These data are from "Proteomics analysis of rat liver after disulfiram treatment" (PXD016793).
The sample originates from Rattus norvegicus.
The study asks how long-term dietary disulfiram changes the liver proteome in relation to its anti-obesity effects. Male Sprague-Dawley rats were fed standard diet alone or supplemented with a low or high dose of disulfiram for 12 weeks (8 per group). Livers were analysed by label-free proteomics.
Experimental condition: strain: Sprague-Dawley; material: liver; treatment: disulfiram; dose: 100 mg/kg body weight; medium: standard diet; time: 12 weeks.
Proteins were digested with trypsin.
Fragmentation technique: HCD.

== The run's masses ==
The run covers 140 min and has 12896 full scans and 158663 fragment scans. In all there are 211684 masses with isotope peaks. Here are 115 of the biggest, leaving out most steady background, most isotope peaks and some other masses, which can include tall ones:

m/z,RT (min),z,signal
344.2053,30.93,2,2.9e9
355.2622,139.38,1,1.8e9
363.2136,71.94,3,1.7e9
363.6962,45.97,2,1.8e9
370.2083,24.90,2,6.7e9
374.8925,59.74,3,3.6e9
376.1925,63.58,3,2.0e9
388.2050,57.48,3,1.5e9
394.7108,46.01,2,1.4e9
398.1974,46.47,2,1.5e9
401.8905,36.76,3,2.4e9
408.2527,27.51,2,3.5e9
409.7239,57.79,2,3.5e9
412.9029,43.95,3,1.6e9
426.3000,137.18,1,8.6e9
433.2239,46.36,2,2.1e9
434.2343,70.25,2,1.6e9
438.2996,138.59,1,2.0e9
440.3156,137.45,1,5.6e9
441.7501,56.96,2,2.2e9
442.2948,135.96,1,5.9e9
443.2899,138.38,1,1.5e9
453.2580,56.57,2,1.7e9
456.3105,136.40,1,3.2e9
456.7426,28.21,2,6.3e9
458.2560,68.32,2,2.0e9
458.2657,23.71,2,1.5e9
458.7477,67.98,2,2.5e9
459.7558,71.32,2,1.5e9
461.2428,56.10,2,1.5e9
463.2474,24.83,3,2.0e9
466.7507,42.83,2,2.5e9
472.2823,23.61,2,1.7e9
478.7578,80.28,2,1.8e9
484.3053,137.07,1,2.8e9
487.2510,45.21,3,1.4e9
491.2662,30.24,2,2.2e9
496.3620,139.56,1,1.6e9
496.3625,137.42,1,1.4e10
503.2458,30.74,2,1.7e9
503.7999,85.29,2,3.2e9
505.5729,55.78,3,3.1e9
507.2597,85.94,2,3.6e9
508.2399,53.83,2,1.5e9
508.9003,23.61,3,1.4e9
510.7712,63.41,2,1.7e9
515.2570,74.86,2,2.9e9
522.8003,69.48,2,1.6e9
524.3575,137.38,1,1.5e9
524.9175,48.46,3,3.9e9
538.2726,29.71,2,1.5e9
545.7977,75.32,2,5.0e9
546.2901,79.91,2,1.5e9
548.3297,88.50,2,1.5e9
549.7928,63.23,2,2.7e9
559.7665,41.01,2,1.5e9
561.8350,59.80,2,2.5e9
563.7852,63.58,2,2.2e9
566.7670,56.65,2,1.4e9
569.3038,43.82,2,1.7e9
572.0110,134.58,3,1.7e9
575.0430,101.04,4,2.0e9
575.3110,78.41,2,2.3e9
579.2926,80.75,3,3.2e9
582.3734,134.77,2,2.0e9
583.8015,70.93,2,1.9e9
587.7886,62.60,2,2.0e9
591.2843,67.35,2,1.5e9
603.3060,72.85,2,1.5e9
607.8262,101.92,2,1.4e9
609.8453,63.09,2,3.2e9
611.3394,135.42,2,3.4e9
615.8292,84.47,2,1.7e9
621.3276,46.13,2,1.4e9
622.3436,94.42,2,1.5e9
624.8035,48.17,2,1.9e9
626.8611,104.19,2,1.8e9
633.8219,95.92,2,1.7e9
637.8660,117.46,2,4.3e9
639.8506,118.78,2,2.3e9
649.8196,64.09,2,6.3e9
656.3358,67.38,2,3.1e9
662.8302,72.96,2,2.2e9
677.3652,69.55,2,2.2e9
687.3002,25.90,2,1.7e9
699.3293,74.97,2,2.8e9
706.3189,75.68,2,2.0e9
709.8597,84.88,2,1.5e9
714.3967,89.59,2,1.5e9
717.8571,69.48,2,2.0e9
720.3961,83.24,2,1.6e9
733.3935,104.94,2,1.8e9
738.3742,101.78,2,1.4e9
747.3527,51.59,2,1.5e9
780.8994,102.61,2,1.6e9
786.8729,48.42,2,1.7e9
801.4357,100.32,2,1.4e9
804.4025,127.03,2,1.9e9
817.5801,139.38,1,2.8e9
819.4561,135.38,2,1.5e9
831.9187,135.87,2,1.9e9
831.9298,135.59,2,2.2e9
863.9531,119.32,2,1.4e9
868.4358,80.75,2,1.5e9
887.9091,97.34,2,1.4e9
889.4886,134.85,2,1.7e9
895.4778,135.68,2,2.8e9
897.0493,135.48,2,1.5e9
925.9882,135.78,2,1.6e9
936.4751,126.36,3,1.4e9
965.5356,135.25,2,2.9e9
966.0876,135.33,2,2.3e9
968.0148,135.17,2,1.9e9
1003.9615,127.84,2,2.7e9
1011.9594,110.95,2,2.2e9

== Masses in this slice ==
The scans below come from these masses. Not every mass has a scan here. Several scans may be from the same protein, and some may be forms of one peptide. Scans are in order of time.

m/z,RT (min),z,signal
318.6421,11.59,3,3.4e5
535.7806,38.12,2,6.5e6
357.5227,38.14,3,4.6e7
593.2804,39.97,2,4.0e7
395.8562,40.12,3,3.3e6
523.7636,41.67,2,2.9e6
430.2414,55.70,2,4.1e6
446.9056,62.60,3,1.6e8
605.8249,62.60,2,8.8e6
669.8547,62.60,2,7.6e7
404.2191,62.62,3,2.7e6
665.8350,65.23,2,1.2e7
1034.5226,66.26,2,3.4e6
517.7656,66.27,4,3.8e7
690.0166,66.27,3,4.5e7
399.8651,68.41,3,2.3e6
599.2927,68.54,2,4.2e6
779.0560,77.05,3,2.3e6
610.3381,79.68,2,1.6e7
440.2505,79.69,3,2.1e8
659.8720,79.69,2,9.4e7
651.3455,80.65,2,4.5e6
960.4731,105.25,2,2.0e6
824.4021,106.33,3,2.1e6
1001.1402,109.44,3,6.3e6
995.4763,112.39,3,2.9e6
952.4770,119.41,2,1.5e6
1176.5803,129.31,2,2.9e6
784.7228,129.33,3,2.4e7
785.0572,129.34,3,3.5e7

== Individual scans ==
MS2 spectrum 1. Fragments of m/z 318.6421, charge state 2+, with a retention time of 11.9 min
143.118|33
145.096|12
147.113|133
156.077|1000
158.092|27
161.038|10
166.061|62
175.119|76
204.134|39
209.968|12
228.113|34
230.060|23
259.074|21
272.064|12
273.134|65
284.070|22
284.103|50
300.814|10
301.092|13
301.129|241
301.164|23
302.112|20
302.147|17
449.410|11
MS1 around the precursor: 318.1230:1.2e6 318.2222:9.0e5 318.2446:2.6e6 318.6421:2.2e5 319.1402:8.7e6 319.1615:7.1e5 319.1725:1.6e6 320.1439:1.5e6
Suggested sequence: none found

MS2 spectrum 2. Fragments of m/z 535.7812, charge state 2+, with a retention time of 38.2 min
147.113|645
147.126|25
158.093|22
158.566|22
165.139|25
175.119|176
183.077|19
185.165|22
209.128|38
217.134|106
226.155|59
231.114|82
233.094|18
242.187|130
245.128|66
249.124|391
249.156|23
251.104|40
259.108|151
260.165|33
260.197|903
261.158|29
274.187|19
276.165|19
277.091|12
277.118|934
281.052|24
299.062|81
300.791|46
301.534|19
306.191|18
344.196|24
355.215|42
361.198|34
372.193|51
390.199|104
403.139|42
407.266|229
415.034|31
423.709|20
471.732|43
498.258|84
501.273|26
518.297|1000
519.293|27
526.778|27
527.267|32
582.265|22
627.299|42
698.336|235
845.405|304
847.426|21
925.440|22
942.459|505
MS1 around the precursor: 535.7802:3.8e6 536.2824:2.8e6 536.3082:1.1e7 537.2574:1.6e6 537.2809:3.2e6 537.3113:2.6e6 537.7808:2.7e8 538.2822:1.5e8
Suggested sequence: KPFAEHWR, 0.99
Annotation: 942.459 -> y7; 845.405 -> y6; 698.336 -> y5; 175.119 -> y1; 498.258 -> y3; 226.155 -> b2; 471.732 -> y7(2+); 627.299 -> y4; 355.215 -> b3-H2O; 209.128 -> b2-NH3; 361.198 -> y2; 527.267 -> precursor-NH3(2+); 526.778 -> precursor-H2O(2+); 158.093 -> y1-NH3; 582.265 -> PFAEH internal

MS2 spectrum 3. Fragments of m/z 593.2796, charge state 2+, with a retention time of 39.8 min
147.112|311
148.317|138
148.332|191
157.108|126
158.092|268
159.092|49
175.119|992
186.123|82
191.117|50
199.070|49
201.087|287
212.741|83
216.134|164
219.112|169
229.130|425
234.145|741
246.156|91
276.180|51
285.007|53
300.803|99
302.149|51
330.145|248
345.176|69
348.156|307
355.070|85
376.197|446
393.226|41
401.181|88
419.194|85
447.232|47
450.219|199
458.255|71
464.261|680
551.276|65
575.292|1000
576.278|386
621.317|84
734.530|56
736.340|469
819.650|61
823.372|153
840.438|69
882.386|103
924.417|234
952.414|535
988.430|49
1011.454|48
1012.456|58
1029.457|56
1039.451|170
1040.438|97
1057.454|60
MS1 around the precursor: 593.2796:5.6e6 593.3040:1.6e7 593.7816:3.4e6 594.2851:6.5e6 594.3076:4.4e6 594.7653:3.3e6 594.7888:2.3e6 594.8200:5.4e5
Suggested sequence: RFPGYDSESK, 0.99
Annotation: 234.145 -> y2; 952.414 -> b8; 736.340 -> b6; 147.112 -> y1; 924.417 -> a8; 450.219 -> y4; 1039.451 -> b9; 216.134 -> y2-H2O; 823.372 -> b7; 882.386 -> y8; 621.317 -> b5; 458.255 -> b4; 345.176 -> y3-H2O; 1012.456 -> y9-H2O isotope; 1029.457 -> y9; 276.180 -> a2; 302.149 -> FPG internal; 1011.454 -> y9-H2O

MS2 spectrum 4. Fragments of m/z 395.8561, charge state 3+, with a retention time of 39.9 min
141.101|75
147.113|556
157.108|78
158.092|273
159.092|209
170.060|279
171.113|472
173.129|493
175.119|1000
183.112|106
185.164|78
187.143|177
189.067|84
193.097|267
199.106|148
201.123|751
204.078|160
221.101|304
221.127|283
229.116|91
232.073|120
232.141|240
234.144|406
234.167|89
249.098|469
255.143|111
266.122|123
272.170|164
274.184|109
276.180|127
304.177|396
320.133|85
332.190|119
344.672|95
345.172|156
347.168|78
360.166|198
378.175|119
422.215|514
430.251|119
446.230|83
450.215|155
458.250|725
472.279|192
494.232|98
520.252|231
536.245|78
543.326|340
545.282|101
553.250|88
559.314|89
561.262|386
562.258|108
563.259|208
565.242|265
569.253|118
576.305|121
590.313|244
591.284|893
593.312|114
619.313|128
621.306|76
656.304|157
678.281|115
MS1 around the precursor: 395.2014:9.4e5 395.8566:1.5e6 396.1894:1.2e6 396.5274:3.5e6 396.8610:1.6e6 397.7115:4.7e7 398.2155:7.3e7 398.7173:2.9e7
The same neutral mass as scan 3, in a different charge state and at about the same time. Shared peaks include that scan's b4, b5, y1, y2 and y4.
Suggested sequence: RFPGYDSESK, 0.99
Annotation: 458.250 -> b4; 147.113 -> y1; 234.144 -> y2; 304.177 -> b2; 565.242 -> y5; 360.166 -> b6-NH3(2+); 345.172 -> y3-H2O; 450.215 -> y4; 276.180 -> a2; 621.306 -> b5

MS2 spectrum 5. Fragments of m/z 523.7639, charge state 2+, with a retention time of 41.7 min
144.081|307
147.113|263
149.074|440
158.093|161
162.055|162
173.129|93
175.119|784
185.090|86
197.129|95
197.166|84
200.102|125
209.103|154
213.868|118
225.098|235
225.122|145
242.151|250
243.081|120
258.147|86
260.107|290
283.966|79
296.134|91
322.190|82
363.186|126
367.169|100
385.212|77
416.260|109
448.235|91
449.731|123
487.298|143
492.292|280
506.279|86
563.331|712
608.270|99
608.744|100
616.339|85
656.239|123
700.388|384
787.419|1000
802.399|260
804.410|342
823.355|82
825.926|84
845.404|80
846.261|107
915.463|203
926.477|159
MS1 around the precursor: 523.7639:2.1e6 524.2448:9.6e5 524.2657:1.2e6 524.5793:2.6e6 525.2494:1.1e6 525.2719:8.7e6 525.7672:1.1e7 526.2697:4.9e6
Suggested sequence: MQSHAAVFR, 0.99
Annotation: 787.419 -> y7; 175.119 -> y1; 563.331 -> y5; 700.388 -> y6; 260.107 -> b2; 492.292 -> y4; 242.151 -> AAV internal; 225.098 -> SH internal; 158.093 -> y1-NH3; 209.103 -> HA internal; 449.731 -> y8-NH3(2+); 243.081 -> b2-NH3; 367.169 -> SHAA internal; 296.134 -> SHA internal; 322.190 -> y2; 385.212 -> y7-H2O(2+)

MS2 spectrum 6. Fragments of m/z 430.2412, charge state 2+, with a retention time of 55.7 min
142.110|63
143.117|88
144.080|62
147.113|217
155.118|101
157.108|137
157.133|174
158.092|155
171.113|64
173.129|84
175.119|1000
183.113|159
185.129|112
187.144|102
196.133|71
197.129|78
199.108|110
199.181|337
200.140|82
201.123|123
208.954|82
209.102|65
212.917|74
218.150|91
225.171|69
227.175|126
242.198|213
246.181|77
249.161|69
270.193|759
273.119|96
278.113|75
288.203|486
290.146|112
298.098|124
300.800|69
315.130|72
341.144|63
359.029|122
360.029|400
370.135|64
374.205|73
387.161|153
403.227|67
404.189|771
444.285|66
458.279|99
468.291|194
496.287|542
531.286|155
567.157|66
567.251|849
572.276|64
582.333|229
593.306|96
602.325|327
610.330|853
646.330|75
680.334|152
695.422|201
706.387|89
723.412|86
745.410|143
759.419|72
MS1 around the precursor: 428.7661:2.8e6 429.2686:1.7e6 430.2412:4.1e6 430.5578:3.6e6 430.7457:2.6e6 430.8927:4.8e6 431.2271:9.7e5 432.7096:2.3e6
Suggested sequence: RTAQDLR, 0.99
Annotation: 175.119 -> y1; 288.203 -> y2; 602.325 -> y5; 531.286 -> y4; 158.092 -> y1-NH3; 157.108 -> y1-H2O; 403.227 -> y3; 572.276 -> b5
Probable second peptide in the scan: RLPENLYNDR/3 at m/z 430.56, with 270.193 -> b2; 290.146 -> y2; 404.189 -> y3; 496.287 -> b4; 567.251 -> y4; 610.330 -> b5; 680.334 -> y5; 723.412 -> b6

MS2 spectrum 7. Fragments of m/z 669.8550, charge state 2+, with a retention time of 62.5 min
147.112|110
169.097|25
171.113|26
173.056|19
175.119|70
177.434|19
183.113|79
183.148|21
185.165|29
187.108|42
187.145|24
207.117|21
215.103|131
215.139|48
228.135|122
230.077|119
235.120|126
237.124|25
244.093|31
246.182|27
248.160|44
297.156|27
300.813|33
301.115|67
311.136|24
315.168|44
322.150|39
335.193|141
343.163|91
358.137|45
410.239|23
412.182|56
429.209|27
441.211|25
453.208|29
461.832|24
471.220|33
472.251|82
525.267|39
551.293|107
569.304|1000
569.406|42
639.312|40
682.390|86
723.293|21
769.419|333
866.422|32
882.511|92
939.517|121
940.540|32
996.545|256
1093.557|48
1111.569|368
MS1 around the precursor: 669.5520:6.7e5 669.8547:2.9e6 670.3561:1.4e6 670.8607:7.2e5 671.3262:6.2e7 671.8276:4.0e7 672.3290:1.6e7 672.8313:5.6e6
Suggested sequence: GAVDGGLSIPHSTK, 0.99
Annotation: 569.304 -> y5; 1111.569 -> y11; 769.419 -> y7; 996.545 -> y10; 335.193 -> y3; 215.103 -> VD internal; 235.120 -> PH internal; 228.135 -> b3; 939.517 -> y9; 230.077 -> DGG internal; 147.112 -> y1; 551.293 -> y5-H2O; 882.511 -> y8; 343.163 -> b4; 682.390 -> y6; 472.251 -> y4; 1093.557 -> y11-H2O; 315.168 -> a4; 248.160 -> y2; 187.108 -> VD-CO internal; 639.312 -> b8-H2O; 322.150 -> PHS internal; 171.113 -> AV internal; 173.056 -> DG internal

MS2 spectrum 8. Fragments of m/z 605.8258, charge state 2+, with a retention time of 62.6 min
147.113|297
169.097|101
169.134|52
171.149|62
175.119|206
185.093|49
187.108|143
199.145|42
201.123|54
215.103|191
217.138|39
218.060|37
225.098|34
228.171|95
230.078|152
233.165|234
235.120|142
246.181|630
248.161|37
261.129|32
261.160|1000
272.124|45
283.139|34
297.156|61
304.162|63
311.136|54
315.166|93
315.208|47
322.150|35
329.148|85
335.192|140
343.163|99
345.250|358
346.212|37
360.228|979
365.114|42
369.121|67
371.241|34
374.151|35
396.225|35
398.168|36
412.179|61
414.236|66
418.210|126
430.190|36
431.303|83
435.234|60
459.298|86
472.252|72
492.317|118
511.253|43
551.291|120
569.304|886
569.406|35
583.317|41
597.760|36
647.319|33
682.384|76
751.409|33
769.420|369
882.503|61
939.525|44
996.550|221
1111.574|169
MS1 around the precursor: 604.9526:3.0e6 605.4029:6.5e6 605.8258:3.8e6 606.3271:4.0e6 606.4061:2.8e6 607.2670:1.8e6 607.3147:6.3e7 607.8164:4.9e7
Relative to scan 7, the neutral mass is about 128.06 Da lighter. The two peak together, so the shorter may have broken off the longer in the ion source. The peaks in common include that scan's y4, y5, y6, y7, y8, y9, y10 and y11. Shifted by that mass: scan 7's b4 to 215.103 (b2 here).
Suggested sequence: VDGGLSIPHSTK, 0.99
Annotation: 569.304 -> y5; 769.420 -> y7; 147.113 -> y1; 996.550 -> y10; 215.103 -> b2; 1111.574 -> y11; 230.078 -> DGG internal; 187.108 -> a2; 335.192 -> y3; 551.291 -> y5-H2O; 343.163 -> DGGL internal; 315.166 -> GGLS internal; 329.148 -> b4; 682.384 -> y6; 472.252 -> y4; 882.503 -> y8; 435.234 -> SIPH internal; 311.136 -> b4-H2O; 272.124 -> b3; 939.525 -> y9; 511.253 -> b6-H2O; 248.161 -> y2; 322.150 -> PHS internal; 751.409 -> y7-H2O

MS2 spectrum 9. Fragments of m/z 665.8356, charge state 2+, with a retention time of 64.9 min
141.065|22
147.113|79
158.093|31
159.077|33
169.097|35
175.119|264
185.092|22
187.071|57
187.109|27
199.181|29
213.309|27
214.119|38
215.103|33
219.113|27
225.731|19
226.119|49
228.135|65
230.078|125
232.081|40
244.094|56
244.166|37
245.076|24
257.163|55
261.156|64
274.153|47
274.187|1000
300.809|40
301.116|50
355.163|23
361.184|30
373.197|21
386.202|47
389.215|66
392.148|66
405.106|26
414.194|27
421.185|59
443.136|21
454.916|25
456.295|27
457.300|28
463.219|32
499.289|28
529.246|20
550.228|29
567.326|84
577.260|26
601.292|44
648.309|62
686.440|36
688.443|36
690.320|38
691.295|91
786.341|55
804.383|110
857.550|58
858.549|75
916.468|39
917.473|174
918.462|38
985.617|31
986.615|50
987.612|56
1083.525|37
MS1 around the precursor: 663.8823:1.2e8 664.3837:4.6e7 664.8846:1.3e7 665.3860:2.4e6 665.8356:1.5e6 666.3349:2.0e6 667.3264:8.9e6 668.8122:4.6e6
Suggested sequence: GEGGILINSQ[Deamidated]GER, 0.85; else GEGGILIN[Deamidated]SQGER, 0.10
Annotation, assuming the first: 175.119 -> y1; 917.473 -> y8; 804.383 -> y7; 691.295 -> y6; 228.135 -> GGI internal; 187.071 -> b2; 244.094 -> b3; 301.116 -> b4; 386.202 -> a5; 159.077 -> a2; 158.093 -> y1-NH3; 361.184 -> y3; 414.194 -> b5; 577.260 -> y5

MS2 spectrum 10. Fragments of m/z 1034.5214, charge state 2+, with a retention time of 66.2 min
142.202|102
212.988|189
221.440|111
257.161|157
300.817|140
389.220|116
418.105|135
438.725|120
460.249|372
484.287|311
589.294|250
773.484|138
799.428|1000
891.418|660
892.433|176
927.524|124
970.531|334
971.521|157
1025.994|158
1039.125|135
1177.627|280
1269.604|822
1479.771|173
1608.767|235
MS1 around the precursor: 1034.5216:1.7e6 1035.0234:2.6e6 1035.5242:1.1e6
Suggested sequence: VRIDEYDYSKPIEGQQK, 0.90
Annotation: 799.428 -> y7; 1269.604 -> b10; 891.418 -> b7; 460.249 -> y4; 484.287 -> b4; 1177.627 -> y10; 589.294 -> y5; 1608.767 -> b13; 1025.994 -> precursor-NH3(2+); 257.161 -> y2-H2O; 927.524 -> y8

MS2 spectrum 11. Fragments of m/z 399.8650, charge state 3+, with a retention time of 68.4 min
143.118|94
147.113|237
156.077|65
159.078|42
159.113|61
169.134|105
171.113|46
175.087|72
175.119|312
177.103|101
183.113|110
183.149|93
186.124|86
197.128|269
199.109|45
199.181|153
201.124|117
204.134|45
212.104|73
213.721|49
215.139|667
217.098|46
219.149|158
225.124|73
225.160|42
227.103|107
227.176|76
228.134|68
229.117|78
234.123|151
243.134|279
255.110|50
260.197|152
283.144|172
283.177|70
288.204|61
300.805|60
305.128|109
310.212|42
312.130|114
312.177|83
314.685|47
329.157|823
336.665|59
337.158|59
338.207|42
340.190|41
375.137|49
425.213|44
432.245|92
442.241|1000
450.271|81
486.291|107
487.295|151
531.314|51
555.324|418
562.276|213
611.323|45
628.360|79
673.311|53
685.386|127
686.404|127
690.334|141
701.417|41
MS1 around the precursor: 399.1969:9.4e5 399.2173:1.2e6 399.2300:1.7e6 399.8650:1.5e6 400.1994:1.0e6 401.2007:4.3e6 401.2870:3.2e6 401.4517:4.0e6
Suggested sequence: NFFVQYSHR, 0.90
Annotation: 175.119 -> y1; 562.276 -> y4; 234.123 -> a2; 690.334 -> y5; 312.177 -> y2; 337.158 -> y5-NH3(2+); 336.665 -> y5-H2O(2+); 673.311 -> y5-NH3

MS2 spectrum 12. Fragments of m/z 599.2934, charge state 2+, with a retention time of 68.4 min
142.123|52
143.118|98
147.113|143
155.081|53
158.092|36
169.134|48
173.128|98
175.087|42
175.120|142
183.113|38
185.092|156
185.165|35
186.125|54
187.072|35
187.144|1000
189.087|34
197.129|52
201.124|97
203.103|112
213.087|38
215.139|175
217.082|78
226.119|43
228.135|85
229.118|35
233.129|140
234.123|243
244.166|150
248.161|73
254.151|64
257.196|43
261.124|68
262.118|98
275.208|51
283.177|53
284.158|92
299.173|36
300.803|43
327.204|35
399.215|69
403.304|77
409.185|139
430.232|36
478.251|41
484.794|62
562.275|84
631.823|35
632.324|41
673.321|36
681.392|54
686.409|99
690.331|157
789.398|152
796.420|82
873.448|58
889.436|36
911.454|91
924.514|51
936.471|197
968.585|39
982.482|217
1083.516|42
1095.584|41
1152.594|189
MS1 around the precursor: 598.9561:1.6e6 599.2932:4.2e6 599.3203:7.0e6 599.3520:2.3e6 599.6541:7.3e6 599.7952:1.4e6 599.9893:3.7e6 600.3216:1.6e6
The same neutral mass as scan 11, at another charge and at about the same time. Recurring here: that scan's y1, y4 and y5.
Suggested sequence: NFFVQYSHR, 0.99
Annotation: 234.123 -> a2; 936.471 -> y7; 690.331 -> y5; 789.398 -> y6; 175.120 -> y1; 409.185 -> b3; 262.118 -> b2; 562.275 -> y4; 399.215 -> y3; 1083.516 -> y8; 158.092 -> y1-NH3

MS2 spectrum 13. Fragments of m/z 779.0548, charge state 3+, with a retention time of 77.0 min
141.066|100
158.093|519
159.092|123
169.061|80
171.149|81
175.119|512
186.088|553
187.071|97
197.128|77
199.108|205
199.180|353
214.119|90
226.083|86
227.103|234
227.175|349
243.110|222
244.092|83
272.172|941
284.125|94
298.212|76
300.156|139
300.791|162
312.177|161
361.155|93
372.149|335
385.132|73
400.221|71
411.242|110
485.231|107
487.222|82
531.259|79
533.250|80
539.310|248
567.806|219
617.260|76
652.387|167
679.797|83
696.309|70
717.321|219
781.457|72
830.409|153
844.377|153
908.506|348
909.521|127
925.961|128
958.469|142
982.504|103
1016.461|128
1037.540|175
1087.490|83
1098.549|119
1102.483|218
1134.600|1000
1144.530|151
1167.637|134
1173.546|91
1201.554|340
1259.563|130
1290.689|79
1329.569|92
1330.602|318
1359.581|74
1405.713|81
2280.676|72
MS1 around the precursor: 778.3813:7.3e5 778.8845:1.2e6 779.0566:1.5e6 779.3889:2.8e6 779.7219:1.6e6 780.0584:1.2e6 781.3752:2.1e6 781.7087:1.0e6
Suggested sequence: NAGEIGEMKDGVPEGAQLQVHR, 0.99
Annotation: 1134.600 -> y10; 186.088 -> b2; 158.093 -> a2; 175.119 -> y1; 908.506 -> y8; 1201.554 -> b12; 372.149 -> b4; 539.310 -> y4; 227.103 -> PE internal; 243.110 -> b3; 567.806 -> y10(2+); 1102.483 -> b11; 199.108 -> PE-CO internal; 1037.540 -> y9; 652.387 -> y5; 312.177 -> y2; 300.156 -> GEI internal; 925.961 -> y17(2+); 411.242 -> y3; 485.231 -> b5; 982.504 -> y18(2+); 187.071 -> GE internal; 284.125 -> PEG internal; 226.083 -> b3-NH3; 1405.713 -> y13; 169.061 -> b2-NH3; 1290.689 -> y12; 197.128 -> VP internal; 400.221 -> KDGV internal

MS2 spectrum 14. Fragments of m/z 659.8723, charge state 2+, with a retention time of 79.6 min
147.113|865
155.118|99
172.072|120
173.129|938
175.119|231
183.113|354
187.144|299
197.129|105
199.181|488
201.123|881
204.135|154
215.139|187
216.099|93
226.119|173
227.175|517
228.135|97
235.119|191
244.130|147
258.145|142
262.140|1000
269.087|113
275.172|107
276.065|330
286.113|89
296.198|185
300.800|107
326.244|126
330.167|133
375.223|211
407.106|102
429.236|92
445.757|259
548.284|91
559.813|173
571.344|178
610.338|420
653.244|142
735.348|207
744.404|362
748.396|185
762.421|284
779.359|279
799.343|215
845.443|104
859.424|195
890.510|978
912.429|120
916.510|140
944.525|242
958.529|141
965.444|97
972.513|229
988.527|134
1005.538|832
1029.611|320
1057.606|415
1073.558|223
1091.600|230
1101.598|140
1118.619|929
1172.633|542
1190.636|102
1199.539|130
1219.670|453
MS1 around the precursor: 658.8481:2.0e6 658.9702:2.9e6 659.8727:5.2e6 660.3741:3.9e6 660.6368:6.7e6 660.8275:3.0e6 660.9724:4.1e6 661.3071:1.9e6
Suggested sequence: VTLDYRPVIDK, 0.99
Annotation: 262.140 -> y2; 890.510 -> y7; 173.129 -> a2; 1118.619 -> y9; 201.123 -> b2; 147.113 -> y1; 1005.538 -> y8; 1172.633 -> b10; 1219.670 -> y10; 610.338 -> y10(2+); 1057.606 -> b9; 183.113 -> b2-H2O; 1029.611 -> a9; 187.144 -> TL-CO internal; 445.757 -> y7(2+); 944.525 -> b8; 375.223 -> y3; 215.139 -> TL internal; 748.396 -> b6; 296.198 -> b3-H2O; 571.344 -> y5; 559.813 -> y9(2+); 244.130 -> y2-H2O; 1101.598 -> y9-NH3; 330.167 -> TLD internal; 197.129 -> PV internal; 845.443 -> b7; 429.236 -> b4; 548.284 -> LDYR internal

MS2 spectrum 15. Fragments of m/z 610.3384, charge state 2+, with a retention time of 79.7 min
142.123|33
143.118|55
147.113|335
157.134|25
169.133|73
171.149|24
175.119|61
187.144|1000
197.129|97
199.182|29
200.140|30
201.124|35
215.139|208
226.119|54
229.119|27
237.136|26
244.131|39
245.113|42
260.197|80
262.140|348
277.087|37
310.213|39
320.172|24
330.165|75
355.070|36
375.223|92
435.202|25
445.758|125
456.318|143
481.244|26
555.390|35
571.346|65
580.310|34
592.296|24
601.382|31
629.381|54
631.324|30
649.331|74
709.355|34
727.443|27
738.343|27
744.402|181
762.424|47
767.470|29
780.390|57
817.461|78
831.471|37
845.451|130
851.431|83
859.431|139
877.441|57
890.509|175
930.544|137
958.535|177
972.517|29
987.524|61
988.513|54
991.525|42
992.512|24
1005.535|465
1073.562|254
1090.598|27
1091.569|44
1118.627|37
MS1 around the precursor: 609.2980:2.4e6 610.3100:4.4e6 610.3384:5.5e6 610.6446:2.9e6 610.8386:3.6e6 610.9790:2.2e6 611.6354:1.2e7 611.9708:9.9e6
Relative to scan 14, this peptide measures about 99.07 Da lighter. The two peak together, so the shorter may have broken off the longer in the ion source. Shared peaks include scan 14's y1, y2, y3, y5, y7, y7(2+), y8 and y9. Moved by the same mass: scan 14's b4 to 330.165 (b3 here), b6 to 649.331 (b5 here), b8 to 845.451 (b7 here), b9 to 958.535 (b8 here), b10 to 1073.562 (b9 here).
Suggested sequence: TLDYRPVIDK, 0.99
Annotation: 187.144 -> a2; 1005.535 -> y8; 262.140 -> y2; 147.113 -> y1; 1073.562 -> b9; 215.139 -> b2; 958.535 -> b8; 890.509 -> y7; 930.544 -> a8; 845.451 -> b7; 445.758 -> y7(2+); 197.129 -> b2-H2O; 375.223 -> y3; 817.461 -> a7; 330.165 -> b3; 649.331 -> b5; 571.346 -> y5; 987.524 -> y8-H2O; 988.513 -> y8-NH3; 245.113 -> y2-NH3; 310.213 -> PVI internal; 244.131 -> y2-H2O; 1118.627 -> y9; 201.124 -> LD-CO internal; 631.324 -> b5-H2O; 229.119 -> LD internal; 727.443 -> y6; 320.172 -> YR internal

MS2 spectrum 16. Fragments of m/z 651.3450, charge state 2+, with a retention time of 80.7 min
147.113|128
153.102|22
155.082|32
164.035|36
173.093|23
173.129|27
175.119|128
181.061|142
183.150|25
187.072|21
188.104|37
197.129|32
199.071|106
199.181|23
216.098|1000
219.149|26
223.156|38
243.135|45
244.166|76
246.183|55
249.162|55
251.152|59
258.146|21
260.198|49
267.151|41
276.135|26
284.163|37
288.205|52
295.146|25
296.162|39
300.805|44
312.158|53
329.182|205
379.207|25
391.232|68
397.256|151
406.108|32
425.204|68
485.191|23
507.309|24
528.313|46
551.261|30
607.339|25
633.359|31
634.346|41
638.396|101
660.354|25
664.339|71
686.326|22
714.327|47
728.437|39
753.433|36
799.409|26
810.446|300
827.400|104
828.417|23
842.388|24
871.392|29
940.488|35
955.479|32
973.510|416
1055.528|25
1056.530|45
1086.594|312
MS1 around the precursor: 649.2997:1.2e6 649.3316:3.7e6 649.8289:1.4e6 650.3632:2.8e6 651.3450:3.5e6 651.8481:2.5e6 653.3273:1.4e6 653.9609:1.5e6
Suggested sequence: SQLYGDLQHLK, 0.99
Annotation: 216.098 -> b2; 973.510 -> y8; 1086.594 -> y9; 810.446 -> y7; 329.182 -> b3; 397.256 -> y3; 147.113 -> y1; 199.071 -> b2-NH3; 638.396 -> y5; 251.152 -> HL internal; 312.158 -> b3-NH3; 260.198 -> y2; 223.156 -> HL-CO internal; 188.104 -> a2; 379.207 -> LQH internal

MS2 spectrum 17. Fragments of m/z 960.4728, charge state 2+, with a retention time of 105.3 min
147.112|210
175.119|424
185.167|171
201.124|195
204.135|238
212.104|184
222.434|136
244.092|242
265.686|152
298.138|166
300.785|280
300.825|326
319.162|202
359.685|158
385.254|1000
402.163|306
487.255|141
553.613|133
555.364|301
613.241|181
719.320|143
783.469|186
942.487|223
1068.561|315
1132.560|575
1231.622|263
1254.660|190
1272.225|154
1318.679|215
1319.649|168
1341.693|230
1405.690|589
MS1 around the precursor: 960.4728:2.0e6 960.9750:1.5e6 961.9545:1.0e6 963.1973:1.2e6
Suggested sequence: SAQDLSSVSM[Oxidation]DEVGIPLR, 0.99
Annotation: 385.254 -> y3; 1405.690 -> y13; 1132.560 -> y10; 175.119 -> y1; 1068.561 -> y10-CH4SO; 402.163 -> b4; 555.364 -> y5; 1231.622 -> y11; 244.092 -> QD internal; 1341.693 -> y13-CH4SO; 1318.679 -> y12; 201.124 -> LS internal; 1254.660 -> y12-CH4SO; 783.469 -> y7

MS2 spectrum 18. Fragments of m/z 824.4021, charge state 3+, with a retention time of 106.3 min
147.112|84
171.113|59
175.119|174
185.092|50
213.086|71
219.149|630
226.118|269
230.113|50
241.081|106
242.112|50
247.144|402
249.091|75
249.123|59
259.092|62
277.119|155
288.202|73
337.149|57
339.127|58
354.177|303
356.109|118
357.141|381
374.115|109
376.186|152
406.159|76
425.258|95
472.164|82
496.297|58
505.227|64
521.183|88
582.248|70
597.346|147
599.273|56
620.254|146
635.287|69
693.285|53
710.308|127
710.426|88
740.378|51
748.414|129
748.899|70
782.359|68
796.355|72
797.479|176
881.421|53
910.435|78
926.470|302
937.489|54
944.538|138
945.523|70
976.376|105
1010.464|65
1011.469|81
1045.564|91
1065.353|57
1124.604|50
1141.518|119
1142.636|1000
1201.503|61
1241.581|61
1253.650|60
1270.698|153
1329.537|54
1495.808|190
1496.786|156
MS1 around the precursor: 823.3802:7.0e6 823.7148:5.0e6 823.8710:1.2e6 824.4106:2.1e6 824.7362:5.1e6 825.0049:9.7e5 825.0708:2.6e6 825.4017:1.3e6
Suggested sequence: VFEEDPGSDPQQPTFSLTAHLR, 0.99
Annotation: 1142.636 -> y10; 219.149 -> a2; 247.144 -> b2; 357.141 -> DPGS internal; 354.177 -> PQQ internal; 926.470 -> y17(2+); 226.118 -> PQ internal; 1495.808 -> y13; 797.479 -> y7; 175.119 -> y1; 277.119 -> FE internal; 1270.698 -> y11; 376.186 -> b3; 597.346 -> y5; 620.254 -> b5; 944.538 -> y8; 748.414 -> y13(2+); 241.081 -> EE-H2O internal; 976.376 -> b9; 425.258 -> y3; 1045.564 -> y9; 710.426 -> y6; 521.183 -> FEED internal; 406.159 -> FEE internal; 288.202 -> y2; 213.086 -> DP internal; 582.248 -> PGSDPQ internal; 505.227 -> b4; 259.092 -> EE internal; 1201.503 -> b11; 1253.650 -> y11-NH3; 249.123 -> TF internal; 496.297 -> y4; 1329.537 -> b12; 242.112 -> PGS internal; 1124.604 -> y10-H2O; 185.092 -> DP-CO internal

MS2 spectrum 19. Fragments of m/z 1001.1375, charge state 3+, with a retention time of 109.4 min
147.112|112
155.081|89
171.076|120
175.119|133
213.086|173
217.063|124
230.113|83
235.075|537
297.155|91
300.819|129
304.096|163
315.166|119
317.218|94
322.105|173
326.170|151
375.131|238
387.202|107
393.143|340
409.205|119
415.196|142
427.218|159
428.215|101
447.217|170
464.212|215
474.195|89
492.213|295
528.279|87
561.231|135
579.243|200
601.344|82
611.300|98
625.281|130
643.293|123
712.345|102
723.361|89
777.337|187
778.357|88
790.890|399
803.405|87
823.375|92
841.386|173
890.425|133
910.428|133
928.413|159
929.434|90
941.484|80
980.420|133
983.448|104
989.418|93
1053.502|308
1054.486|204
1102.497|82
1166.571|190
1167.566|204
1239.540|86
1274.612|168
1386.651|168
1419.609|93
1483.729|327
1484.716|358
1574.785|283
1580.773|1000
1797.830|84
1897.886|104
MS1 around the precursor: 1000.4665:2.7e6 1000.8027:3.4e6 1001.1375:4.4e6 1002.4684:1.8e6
Suggested sequence: M[Oxidation]SSAVSPTPDITSEPPGYIYSSDFHAVK selected as M+2, 0.99
Annotation: 1580.773 -> y14; 235.075 -> b2; 790.890 -> y14(2+); 393.143 -> b4; 1483.729 -> y13; 1053.502 -> y9; 492.213 -> b5; 375.131 -> b4-H2O; 464.212 -> a5; 1054.486 -> y19-H2O(2+); 1167.566 -> y10 isotope; 579.243 -> b6; 1166.571 -> y10; 777.337 -> b8; 213.086 -> PD internal; 322.105 -> b3; 1386.651 -> y12; 304.096 -> b3-H2O; 427.218 -> TPDI internal; 326.170 -> PDI internal; 415.196 -> PPGY internal; 561.231 -> b6-H2O; 890.425 -> y8; 217.063 -> b2-H2O; 643.293 -> PDITSE internal; 171.076 -> b2-CH4SO; 147.112 -> y1; 1897.886 -> y17; 428.215 -> b5-CH4SO; 317.218 -> y3; 989.418 -> b10; 1419.609 -> b14; 155.081 -> PG internal; 474.195 -> b5-H2O; 528.279 -> PPGYI internal; 803.405 -> y7; 601.344 -> y5; 1102.497 -> b11

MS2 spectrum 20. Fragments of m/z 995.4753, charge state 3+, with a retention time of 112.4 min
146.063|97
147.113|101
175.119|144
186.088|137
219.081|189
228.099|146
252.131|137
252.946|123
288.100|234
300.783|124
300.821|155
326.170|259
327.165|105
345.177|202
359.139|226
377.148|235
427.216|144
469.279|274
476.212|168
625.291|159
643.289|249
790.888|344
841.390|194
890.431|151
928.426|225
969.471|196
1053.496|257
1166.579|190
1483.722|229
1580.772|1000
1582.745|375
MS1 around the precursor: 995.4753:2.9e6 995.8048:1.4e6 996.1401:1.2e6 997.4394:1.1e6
Suggested sequence: MSSAVSPTPDITSEPPGYIYSSDFHAVK selected as M+1, 0.90
Annotation: 1580.772 -> y14; 790.888 -> y14(2+); 326.170 -> PDI internal; 1053.496 -> y9; 643.289 -> PDITSE internal; 377.148 -> b4; 288.100 -> b3-H2O; 1483.722 -> y13; 359.139 -> b4-H2O; 345.177 -> SSAV internal; 1166.579 -> y10; 219.081 -> b2; 476.212 -> b5; 890.431 -> y8; 427.216 -> TPDI internal; 252.131 -> PPG internal; 147.113 -> y1

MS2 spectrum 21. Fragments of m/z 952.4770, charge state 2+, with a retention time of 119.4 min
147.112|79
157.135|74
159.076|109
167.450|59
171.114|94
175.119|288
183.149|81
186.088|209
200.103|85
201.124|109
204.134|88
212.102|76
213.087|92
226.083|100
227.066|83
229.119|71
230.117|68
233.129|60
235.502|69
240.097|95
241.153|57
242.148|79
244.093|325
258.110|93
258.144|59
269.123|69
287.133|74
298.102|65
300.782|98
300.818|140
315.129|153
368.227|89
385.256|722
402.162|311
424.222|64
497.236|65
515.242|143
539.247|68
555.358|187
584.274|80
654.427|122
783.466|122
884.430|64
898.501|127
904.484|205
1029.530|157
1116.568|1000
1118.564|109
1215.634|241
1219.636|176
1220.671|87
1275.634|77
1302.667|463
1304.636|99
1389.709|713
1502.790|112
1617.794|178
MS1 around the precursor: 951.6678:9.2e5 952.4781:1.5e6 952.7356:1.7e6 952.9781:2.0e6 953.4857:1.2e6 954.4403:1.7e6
Against scan 17, the neutral mass is about 15.99 Da lighter. Shared peaks include scan 17's b4, y1, y3, y5 and y7. Shifted by that mass: that scan's y10 to 1116.568, y11 to 1215.634, y12 to 1302.667, y13 to 1389.709.
Suggested sequence: SAQDLSSVSMDEVGIPLR, 0.99
Annotation: 1116.568 -> y10; 385.256 -> y3; 1389.709 -> y13; 1302.667 -> y12; 244.093 -> QD internal; 402.162 -> b4; 175.119 -> y1; 1215.634 -> y11; 555.358 -> y5; 1617.794 -> y15; 1029.530 -> y9; 315.129 -> AQD internal; 515.242 -> b5; 898.501 -> y8; 654.427 -> y6; 783.466 -> y7; 1502.790 -> y14; 159.076 -> b2; 201.124 -> LS internal; 171.114 -> GI internal; 368.227 -> y3-NH3; 200.103 -> AQ internal; 584.274 -> b6-H2O; 287.133 -> b3; 229.119 -> DL internal; 269.123 -> b3-H2O; 497.236 -> b5-H2O

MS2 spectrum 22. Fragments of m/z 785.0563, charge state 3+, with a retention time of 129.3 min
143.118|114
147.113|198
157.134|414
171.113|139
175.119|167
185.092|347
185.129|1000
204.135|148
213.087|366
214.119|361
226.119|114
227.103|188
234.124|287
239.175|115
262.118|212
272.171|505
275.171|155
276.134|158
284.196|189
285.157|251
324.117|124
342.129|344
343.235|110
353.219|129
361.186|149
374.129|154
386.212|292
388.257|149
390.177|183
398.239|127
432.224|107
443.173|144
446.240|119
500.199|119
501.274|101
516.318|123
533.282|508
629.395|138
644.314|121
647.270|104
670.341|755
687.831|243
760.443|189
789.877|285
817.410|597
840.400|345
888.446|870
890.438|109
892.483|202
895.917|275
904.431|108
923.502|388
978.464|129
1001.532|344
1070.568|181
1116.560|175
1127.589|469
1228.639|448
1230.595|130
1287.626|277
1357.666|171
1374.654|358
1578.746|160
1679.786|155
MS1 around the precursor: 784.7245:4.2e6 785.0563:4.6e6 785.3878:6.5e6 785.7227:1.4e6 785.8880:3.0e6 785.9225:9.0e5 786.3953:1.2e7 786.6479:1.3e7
Suggested sequence: IAVNFQTGFSGNDIAFHFNPR selected as M+1, 0.99
Annotation: 185.129 -> b2; 888.446 -> y7; 670.341 -> y5; 817.410 -> y6; 533.282 -> y4; 272.171 -> y2; 157.134 -> a2; 214.119 -> VN internal; 1374.654 -> y12; 840.400 -> y15(2+); 1001.532 -> y8; 386.212 -> y3; 234.124 -> NF-CO internal; 789.877 -> y14(2+); 1287.626 -> y11; 895.917 -> y16-NH3(2+); 285.157 -> AVN internal; 687.831 -> y12(2+); 262.118 -> NF internal; 284.196 -> b3; 390.177 -> NFQ internal; 1116.560 -> y9; 175.119 -> y1; 1578.746 -> y14; 276.134 -> FQ internal; 1679.786 -> y15; 374.129 -> SGND internal; 361.186 -> VNF internal; 171.113 -> AV internal; 1230.595 -> y10; 398.239 -> b4; 644.314 -> y11(2+); 143.118 -> AV-CO internal; 904.431 -> y16(2+); 432.224 -> AVNF internal; 501.274 -> y8(2+)

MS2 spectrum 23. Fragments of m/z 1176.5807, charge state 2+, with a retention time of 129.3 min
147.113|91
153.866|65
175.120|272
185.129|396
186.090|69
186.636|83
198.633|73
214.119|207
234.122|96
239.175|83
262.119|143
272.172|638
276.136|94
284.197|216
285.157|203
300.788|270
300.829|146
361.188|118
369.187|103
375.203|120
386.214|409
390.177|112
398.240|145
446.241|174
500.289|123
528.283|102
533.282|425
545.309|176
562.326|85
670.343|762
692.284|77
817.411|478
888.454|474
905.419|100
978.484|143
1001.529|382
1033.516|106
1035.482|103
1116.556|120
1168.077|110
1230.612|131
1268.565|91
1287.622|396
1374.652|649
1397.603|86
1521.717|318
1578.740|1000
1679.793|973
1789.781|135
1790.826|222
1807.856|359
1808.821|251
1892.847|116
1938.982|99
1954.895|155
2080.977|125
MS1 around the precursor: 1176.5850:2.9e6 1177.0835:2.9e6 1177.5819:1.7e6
Suggested sequence: IAVNFQTGFSGNDIAFHFNPR, 0.99
Annotation: 1578.740 -> y14; 1679.793 -> y15; 670.343 -> y5; 1374.652 -> y12; 272.172 -> y2; 817.411 -> y6; 888.454 -> y7; 533.282 -> y4; 386.214 -> y3; 185.129 -> b2; 1287.622 -> y11; 1001.529 -> y8; 1807.856 -> y16; 1521.717 -> y13; 175.120 -> y1; 1790.826 -> y16-NH3; 284.197 -> b3; 214.119 -> VN internal; 285.157 -> AVN internal; 545.309 -> b5; 1954.895 -> y17; 398.240 -> b4; 262.119 -> NF internal; 1230.612 -> y10; 2080.977 -> b19; 1116.556 -> y9; 361.188 -> VNF internal; 390.177 -> NFQ internal; 1168.077 -> precursor-NH3(2+); 369.187 -> y3-NH3; 528.283 -> b5-NH3; 234.122 -> NF-CO internal; 276.136 -> FQ internal

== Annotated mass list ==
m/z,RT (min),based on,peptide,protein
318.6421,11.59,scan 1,unassigned,-
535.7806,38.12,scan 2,KPFAEHWR,Sdha
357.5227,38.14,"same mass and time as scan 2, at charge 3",KPFAEHWR,Sdha
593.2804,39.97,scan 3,RFPGYDSESK,Rpl5
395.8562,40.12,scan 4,RFPGYDSESK,Rpl5
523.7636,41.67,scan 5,MQSHAAVFR,Sdha
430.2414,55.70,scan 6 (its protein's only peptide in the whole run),RTAQDLR,B3gnt6 (rests on one peptide)
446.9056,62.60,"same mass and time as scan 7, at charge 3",GAVDGGLSIPHSTK,Rpl5
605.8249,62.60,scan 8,VDGGLSIPHSTK,Rpl5
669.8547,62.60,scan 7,GAVDGGLSIPHSTK,Rpl5
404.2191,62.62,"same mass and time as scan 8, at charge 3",VDGGLSIPHSTK,Rpl5
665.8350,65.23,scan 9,GEGGILINSQ[Deamidated]GER (site uncertain),Sdha
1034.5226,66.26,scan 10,VRIDEYDYSKPIEGQQK,Sdha
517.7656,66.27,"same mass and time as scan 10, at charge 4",VRIDEYDYSKPIEGQQK,Sdha
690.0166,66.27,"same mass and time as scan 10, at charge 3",VRIDEYDYSKPIEGQQK,Sdha
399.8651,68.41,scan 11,NFFVQYSHR,Lgals9
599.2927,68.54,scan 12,NFFVQYSHR,Lgals9
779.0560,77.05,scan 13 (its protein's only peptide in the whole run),NAGEIGEMKDGVPEGAQLQVHR,Ybx3 (rests on one peptide)
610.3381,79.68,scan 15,TLDYRPVIDK,Sdha
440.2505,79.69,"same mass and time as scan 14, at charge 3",VTLDYRPVIDK,Sdha
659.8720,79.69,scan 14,VTLDYRPVIDK,Sdha
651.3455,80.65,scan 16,SQLYGDLQHLK,Sdha
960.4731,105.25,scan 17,SAQDLSSVSM[Oxidation]DEVGIPLR,Sorbs1
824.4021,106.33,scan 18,VFEEDPGSDPQQPTFSLTAHLR,Ciao1
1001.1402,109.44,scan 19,M[Oxidation]SSAVSPTPDITSEPPGYIYSSDFHAVK selected as M+2,a variant or close relative of Sorbs1
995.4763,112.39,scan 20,MSSAVSPTPDITSEPPGYIYSSDFHAVK selected as M+1,a variant or close relative of Sorbs1
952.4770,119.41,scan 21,SAQDLSSVSMDEVGIPLR,Sorbs1
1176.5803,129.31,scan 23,IAVNFQTGFSGNDIAFHFNPR,Lgals9
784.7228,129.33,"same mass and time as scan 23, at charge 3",IAVNFQTGFSGNDIAFHFNPR,Lgals9
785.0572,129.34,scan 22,IAVNFQTGFSGNDIAFHFNPR selected as M+1,Lgals9

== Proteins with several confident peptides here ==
- Scans 2, 5, 9, 10, 14, 15 and 16: 7 peptides of Succinate dehydrogenase [ubiquinone] flavoprotein subunit, mitochondrial (Sdha, Q920L2). These scans cover residues 305-317, 511-519, 532-542, 591-615 and 629-639 of its 656 residues.
- Scans 3, 4, 7 and 8: 3 peptides of Large ribosomal subunit protein uL18 (Rpl5, P09895). These scans cover residues 165-188 of its 297 residues.
- Scans 11, 12, 22 and 23: 2 peptides of Galectin-9 (Lgals9, P97840). These scans cover residues 44-64 and 116-124 of its 354 residues.
- Scans 17, 19, 20 and 21: 2 peptides of Sorbin and SH3 domain containing 1 (Sorbs1, A0ABK0LDC1) or of its close relatives.